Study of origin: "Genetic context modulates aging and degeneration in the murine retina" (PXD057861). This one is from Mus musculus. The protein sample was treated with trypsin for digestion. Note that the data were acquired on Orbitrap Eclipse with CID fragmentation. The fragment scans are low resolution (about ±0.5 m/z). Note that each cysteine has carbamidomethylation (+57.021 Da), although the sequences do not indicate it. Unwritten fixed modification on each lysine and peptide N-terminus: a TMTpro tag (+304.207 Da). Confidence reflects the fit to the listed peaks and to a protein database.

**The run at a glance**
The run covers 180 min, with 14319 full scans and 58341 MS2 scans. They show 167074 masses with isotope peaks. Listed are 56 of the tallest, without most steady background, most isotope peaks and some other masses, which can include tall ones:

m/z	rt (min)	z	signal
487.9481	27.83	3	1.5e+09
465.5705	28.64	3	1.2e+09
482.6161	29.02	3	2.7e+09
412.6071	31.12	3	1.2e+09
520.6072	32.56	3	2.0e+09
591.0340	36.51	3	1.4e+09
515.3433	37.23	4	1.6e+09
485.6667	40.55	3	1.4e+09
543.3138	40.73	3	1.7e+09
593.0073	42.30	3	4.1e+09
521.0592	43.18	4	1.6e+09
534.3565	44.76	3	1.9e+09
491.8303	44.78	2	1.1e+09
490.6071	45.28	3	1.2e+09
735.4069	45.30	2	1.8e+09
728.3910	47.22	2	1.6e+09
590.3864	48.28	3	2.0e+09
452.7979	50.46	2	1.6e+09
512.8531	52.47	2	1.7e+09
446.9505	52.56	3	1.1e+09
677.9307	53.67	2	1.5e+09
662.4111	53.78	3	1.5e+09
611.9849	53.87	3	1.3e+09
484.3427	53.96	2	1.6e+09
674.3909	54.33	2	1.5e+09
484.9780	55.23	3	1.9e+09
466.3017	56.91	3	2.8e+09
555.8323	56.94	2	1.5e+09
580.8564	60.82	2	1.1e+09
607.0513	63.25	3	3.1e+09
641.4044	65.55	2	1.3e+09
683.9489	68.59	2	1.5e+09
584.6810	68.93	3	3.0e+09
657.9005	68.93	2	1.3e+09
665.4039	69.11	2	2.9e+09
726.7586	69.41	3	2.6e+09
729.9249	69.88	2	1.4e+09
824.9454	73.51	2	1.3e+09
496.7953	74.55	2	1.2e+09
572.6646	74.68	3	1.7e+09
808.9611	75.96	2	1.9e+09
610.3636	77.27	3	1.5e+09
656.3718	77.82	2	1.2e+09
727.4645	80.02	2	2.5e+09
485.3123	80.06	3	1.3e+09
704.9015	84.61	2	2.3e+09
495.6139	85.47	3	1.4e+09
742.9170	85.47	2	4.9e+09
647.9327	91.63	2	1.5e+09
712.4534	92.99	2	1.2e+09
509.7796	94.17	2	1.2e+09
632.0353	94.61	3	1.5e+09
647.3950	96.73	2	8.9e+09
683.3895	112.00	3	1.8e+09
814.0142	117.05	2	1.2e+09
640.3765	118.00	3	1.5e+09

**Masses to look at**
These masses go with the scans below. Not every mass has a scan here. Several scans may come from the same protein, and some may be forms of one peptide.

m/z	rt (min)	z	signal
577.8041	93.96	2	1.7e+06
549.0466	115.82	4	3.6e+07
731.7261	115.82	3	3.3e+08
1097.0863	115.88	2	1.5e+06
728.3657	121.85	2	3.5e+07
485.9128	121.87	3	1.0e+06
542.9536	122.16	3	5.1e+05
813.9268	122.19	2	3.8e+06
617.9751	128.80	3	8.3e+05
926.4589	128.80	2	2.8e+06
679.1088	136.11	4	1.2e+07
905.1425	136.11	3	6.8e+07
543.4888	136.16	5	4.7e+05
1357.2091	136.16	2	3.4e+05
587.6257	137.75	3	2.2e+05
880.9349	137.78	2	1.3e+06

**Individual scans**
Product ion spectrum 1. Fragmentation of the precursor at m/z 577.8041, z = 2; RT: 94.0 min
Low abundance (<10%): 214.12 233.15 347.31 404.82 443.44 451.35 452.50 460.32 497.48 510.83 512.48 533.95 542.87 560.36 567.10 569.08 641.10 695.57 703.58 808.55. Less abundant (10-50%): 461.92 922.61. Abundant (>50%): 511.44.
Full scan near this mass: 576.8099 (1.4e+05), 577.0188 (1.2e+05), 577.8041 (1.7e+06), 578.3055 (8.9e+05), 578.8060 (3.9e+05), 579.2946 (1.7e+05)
Annotation: 233.15 [y2+]; 347.31 [y3+]; 695.57 [b4+]; 808.55 [b5+]; 922.61 [b6+]; 443.44 [y4-NH3+]; 569.08 [precursor-H2O++]
Matches:
1. FDGALNVD | confident, 99%
Source protein: Tubulin alpha-1B chain (Tuba1b, P05213) (or a close relative)

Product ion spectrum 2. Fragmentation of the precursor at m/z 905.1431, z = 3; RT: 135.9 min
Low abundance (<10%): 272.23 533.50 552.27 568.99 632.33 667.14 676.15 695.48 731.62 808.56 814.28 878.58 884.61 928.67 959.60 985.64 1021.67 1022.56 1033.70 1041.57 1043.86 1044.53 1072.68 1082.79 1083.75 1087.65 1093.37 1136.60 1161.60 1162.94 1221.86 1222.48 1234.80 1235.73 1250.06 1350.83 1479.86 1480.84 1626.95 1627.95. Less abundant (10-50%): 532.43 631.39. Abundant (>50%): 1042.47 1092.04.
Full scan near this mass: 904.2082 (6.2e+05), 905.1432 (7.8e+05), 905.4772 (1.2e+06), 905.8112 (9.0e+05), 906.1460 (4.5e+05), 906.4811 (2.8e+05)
Annotation: 532.43 [y4+]; 631.39 [y5+]; 1234.80 [y10+]; 695.48 [b4+]; 808.56 [b5+]; 1021.67 [b7+]; 1350.83 [b10+]; 1479.86 [b11+]; 1626.95 [b12+]; 814.28 [b12++]; 928.67 [b14++]; 1042.47 [b16++]; 1092.04 [b17++]; 1082.79 [b17-H2O++]; 533.50 [y4+ iso1]; 632.33 [y5+ iso1]; 1022.56 [b7+ iso1]; 1235.73 [y10+ iso1]; 1480.84 [b11+ iso1]; 1627.95 [b12+ iso1]
Matches:
1. FDGALNVDLTEFQTNLVPYPR | confident, 99%
Source protein: Tubulin alpha-1B chain (Tuba1b, P05213) (or a close relative)

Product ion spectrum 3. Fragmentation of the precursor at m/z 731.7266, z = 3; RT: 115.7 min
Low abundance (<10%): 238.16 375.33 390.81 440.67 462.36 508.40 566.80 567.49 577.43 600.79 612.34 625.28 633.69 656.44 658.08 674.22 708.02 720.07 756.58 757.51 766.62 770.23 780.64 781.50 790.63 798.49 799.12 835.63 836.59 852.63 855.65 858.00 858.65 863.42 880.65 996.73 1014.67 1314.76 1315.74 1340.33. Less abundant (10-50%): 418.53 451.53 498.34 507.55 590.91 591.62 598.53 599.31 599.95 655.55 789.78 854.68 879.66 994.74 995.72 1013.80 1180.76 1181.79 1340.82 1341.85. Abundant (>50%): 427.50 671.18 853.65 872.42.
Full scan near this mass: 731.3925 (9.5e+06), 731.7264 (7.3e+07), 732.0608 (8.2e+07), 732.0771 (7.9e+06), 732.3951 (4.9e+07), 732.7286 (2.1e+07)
Annotation: 451.53 [y1+]; 598.53 [y2+]; 655.55 [y3+]; 756.58 [y4+]; 853.65 [y5+]; 427.50 [y5++]; 1013.80 [y6+]; 507.55 [y6++]; 1314.76 [y8+]; 658.08 [y8++]; 780.64 [b4+]; 879.66 [b5+]; 994.74 [b6+]; 1180.76 [b7+]; 590.91 [b7++]; 1340.82 [b8+]; 671.18 [b8++]; 770.23 [b10++]; 798.49 [b11++]; 872.42 [b12++]; 835.63 [y5-H2O+]; 789.78 [b11-H2O++]; 757.51 [y4+ iso1]; 781.50 [b4+ iso1]; 854.68 [y5+ iso1]; 880.65 [b5+ iso1]; 995.72 [b6+ iso1]; 1014.67 [y6+ iso1]; 1181.79 [b7+ iso1]; 1315.74 [y8+ iso1]; 1341.85 [b8+ iso1]
Matches:
1. SIQFVDWCPTGFK | confident, 99%
Source protein: Tubulin alpha-1B chain (Tuba1b, P05213) (or a close relative)

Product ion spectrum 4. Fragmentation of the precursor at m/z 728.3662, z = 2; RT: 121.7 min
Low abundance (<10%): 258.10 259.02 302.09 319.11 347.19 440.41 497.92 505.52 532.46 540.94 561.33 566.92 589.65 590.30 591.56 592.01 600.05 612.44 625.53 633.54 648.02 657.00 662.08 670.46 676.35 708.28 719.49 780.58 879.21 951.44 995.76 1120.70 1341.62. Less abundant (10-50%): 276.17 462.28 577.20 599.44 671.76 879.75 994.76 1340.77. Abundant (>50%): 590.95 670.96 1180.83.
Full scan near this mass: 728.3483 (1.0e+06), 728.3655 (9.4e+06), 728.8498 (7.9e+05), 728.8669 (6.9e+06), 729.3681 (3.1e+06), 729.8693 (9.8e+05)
Against scan 3, the neutral mass is about 737.44 Da lighter. Recurring here: that scan's b4+, b5+, b6+, b7+ and b8+. Moved by the same mass: that scan's y6+ to 276.17 (y2+ here), y8+ to 577.20 (y4+ here).
Annotation: 276.17 [y2+]; 462.28 [y3+]; 577.20 [y4+]; 505.52 [b2+]; 633.54 [b3+]; 780.58 [b4+]; 879.75 [b5+]; 994.76 [b6+]; 1180.83 [b7+]; 1340.77 [b8+]; 258.10 [y2-H2O+]; 995.76 [b6+ iso1]; 1341.62 [b8+ iso1]
Matches:
1. SIQFVDWCP | confident, 99%
Source protein: Tubulin alpha-1B chain (Tuba1b, P05213) (or a close relative)

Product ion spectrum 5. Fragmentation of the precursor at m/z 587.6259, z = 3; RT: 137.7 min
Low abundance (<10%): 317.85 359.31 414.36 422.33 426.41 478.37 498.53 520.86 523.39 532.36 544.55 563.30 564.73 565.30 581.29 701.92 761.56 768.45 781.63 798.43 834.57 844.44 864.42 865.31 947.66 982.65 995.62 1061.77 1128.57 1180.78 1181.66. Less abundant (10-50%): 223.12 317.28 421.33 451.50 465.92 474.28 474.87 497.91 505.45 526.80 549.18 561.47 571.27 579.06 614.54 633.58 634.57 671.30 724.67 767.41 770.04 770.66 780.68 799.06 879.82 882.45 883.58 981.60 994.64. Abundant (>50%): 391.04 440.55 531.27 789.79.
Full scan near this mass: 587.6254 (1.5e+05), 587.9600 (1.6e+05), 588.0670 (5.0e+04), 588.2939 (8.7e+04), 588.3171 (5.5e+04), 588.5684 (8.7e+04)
Against scan 4, this peptide measures about 305.14 Da heavier. The peaks in common include scan 4's b2+, b3+, b4+, b5+, b6+ and b7+. Shifted by that mass: that scan's y2+ to 581.29 (y5+ here), y3+ to 767.41 (y6+ here), y4+ to 882.45 (y7+ here).
Annotation: 223.12 [y2+]; 421.33 [y4+]; 581.29 [y5+]; 767.41 [y6+]; 882.45 [y7+]; 981.60 [y8+]; 1128.57 [y9+]; 505.45 [b2+]; 633.58 [b3+]; 780.68 [b4+]; 391.04 [b4++]; 879.82 [b5+]; 440.55 [b5++]; 994.64 [b6+]; 497.91 [b6++]; 1180.78 [b7+]; 671.30 [b8++]; 770.04 [b10++]; 798.43 [b11++]; 563.30 [y5-H2O+]; 789.79 [b11-H2O++]; 422.33 [y4+ iso1]; 634.57 [b3+ iso1]; 768.45 [y6+ iso1]; 781.63 [b4+ iso1]; 982.65 [y8+ iso1]
Matches:
1. SIQFVDWCPTGF | confident, 99%
Source protein: Tubulin alpha-1B chain (Tuba1b, P05213) (or a close relative)

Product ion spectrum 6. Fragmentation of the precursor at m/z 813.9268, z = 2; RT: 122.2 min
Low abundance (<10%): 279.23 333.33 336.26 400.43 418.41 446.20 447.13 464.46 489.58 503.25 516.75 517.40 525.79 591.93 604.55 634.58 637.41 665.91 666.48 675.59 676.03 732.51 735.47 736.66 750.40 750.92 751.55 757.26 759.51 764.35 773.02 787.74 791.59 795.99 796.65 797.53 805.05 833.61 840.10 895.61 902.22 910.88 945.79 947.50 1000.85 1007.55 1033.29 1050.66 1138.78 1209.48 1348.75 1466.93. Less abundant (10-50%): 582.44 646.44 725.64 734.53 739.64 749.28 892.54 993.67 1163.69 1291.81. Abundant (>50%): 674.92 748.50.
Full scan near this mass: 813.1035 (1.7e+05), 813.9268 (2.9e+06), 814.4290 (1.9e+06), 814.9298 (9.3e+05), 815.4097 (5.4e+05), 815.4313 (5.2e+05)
Annotation: 336.26 [y3+]; 464.46 [y4+]; 634.58 [y6+]; 895.61 [y8+]; 1138.78 [y10+]; 418.41 [b1+]; 489.58 [b2+]; 604.55 [b3+]; 732.51 [b4+]; 892.54 [b5+]; 993.67 [b6+]; 1050.66 [b7+]; 1163.69 [b8+]; 1291.81 [b9+]; 1348.75 [b10+]; 805.05 [precursor-H2O++]
Matches:
1. LADQCTGLQGFL | confident, 99%
Source protein: Tubulin alpha-1B chain (Tuba1b, P05213) (or a close relative)

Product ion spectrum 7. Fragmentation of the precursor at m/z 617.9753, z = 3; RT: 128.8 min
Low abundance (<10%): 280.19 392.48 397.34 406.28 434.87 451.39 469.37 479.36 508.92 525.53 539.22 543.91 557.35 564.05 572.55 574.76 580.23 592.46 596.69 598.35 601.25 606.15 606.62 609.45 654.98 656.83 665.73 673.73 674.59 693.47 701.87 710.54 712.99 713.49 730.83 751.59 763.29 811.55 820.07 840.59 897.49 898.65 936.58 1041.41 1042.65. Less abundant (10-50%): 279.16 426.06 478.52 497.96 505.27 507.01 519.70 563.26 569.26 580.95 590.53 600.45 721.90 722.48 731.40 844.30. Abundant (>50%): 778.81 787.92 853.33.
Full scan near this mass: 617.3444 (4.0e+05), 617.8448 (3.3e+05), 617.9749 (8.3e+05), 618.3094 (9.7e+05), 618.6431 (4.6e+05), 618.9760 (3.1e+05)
Annotation: 279.16 [y2+]; 505.27 [y4+]; 592.46 [y5+]; 693.47 [y6+]; 897.49 [y8+]; 1041.41 [y10+]; 539.22 [b2+]; 710.54 [b5+]; 811.55 [b6+]; 478.52 [b8++]; 507.01 [b9++]; 853.33 [b15++]; 497.96 [b9-H2O++]; 778.81 [b14-H2O++]; 844.30 [b15-H2O++]; 392.48 [b1+ or y3+]; 721.90 [b13-H2O++ or y15-H2O++]; 898.65 [y8+ iso1]
Matches:
1. SFGGGTGSGFTSLLME | fairly confident, 90%
Source protein: Tubulin alpha-1B chain (Tuba1b, P05213) (or a close relative)

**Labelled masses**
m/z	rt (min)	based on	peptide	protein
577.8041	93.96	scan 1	FDGALNVD	Tuba1b (or a close relative)
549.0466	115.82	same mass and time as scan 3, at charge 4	SIQFVDWCPTGFK	Tuba1b (or a close relative)
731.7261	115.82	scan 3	SIQFVDWCPTGFK	Tuba1b (or a close relative)
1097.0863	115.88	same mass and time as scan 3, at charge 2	SIQFVDWCPTGFK	Tuba1b (or a close relative)
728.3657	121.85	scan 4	SIQFVDWCP	Tuba1b (or a close relative)
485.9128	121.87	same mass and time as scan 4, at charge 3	SIQFVDWCP	Tuba1b (or a close relative)
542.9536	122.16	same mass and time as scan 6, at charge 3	LADQCTGLQGFL	Tuba1b (or a close relative)
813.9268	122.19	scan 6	LADQCTGLQGFL	Tuba1b (or a close relative)
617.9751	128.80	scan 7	SFGGGTGSGFTSLLME	Tuba1b (or a close relative)
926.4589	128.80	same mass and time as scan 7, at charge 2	SFGGGTGSGFTSLLME	Tuba1b (or a close relative)
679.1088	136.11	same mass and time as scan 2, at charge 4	FDGALNVDLTEFQTNLVPYPR	Tuba1b (or a close relative)
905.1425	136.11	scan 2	FDGALNVDLTEFQTNLVPYPR	Tuba1b (or a close relative)
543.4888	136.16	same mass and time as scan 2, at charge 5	FDGALNVDLTEFQTNLVPYPR	Tuba1b (or a close relative)
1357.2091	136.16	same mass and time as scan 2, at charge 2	FDGALNVDLTEFQTNLVPYPR	Tuba1b (or a close relative)
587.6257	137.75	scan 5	SIQFVDWCPTGF	Tuba1b (or a close relative)
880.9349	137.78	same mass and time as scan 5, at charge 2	SIQFVDWCPTGF	Tuba1b (or a close relative)

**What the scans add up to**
- Scans 1, 2, 3, 4, 5, 6 and 7: 7 peptides of Tubulin alpha-1B chain (Tuba1b, P05213). These scans cover residues 125-136, 140-155, 244-264 and 340-352 of its 451 residues. Each could also come from a close relative.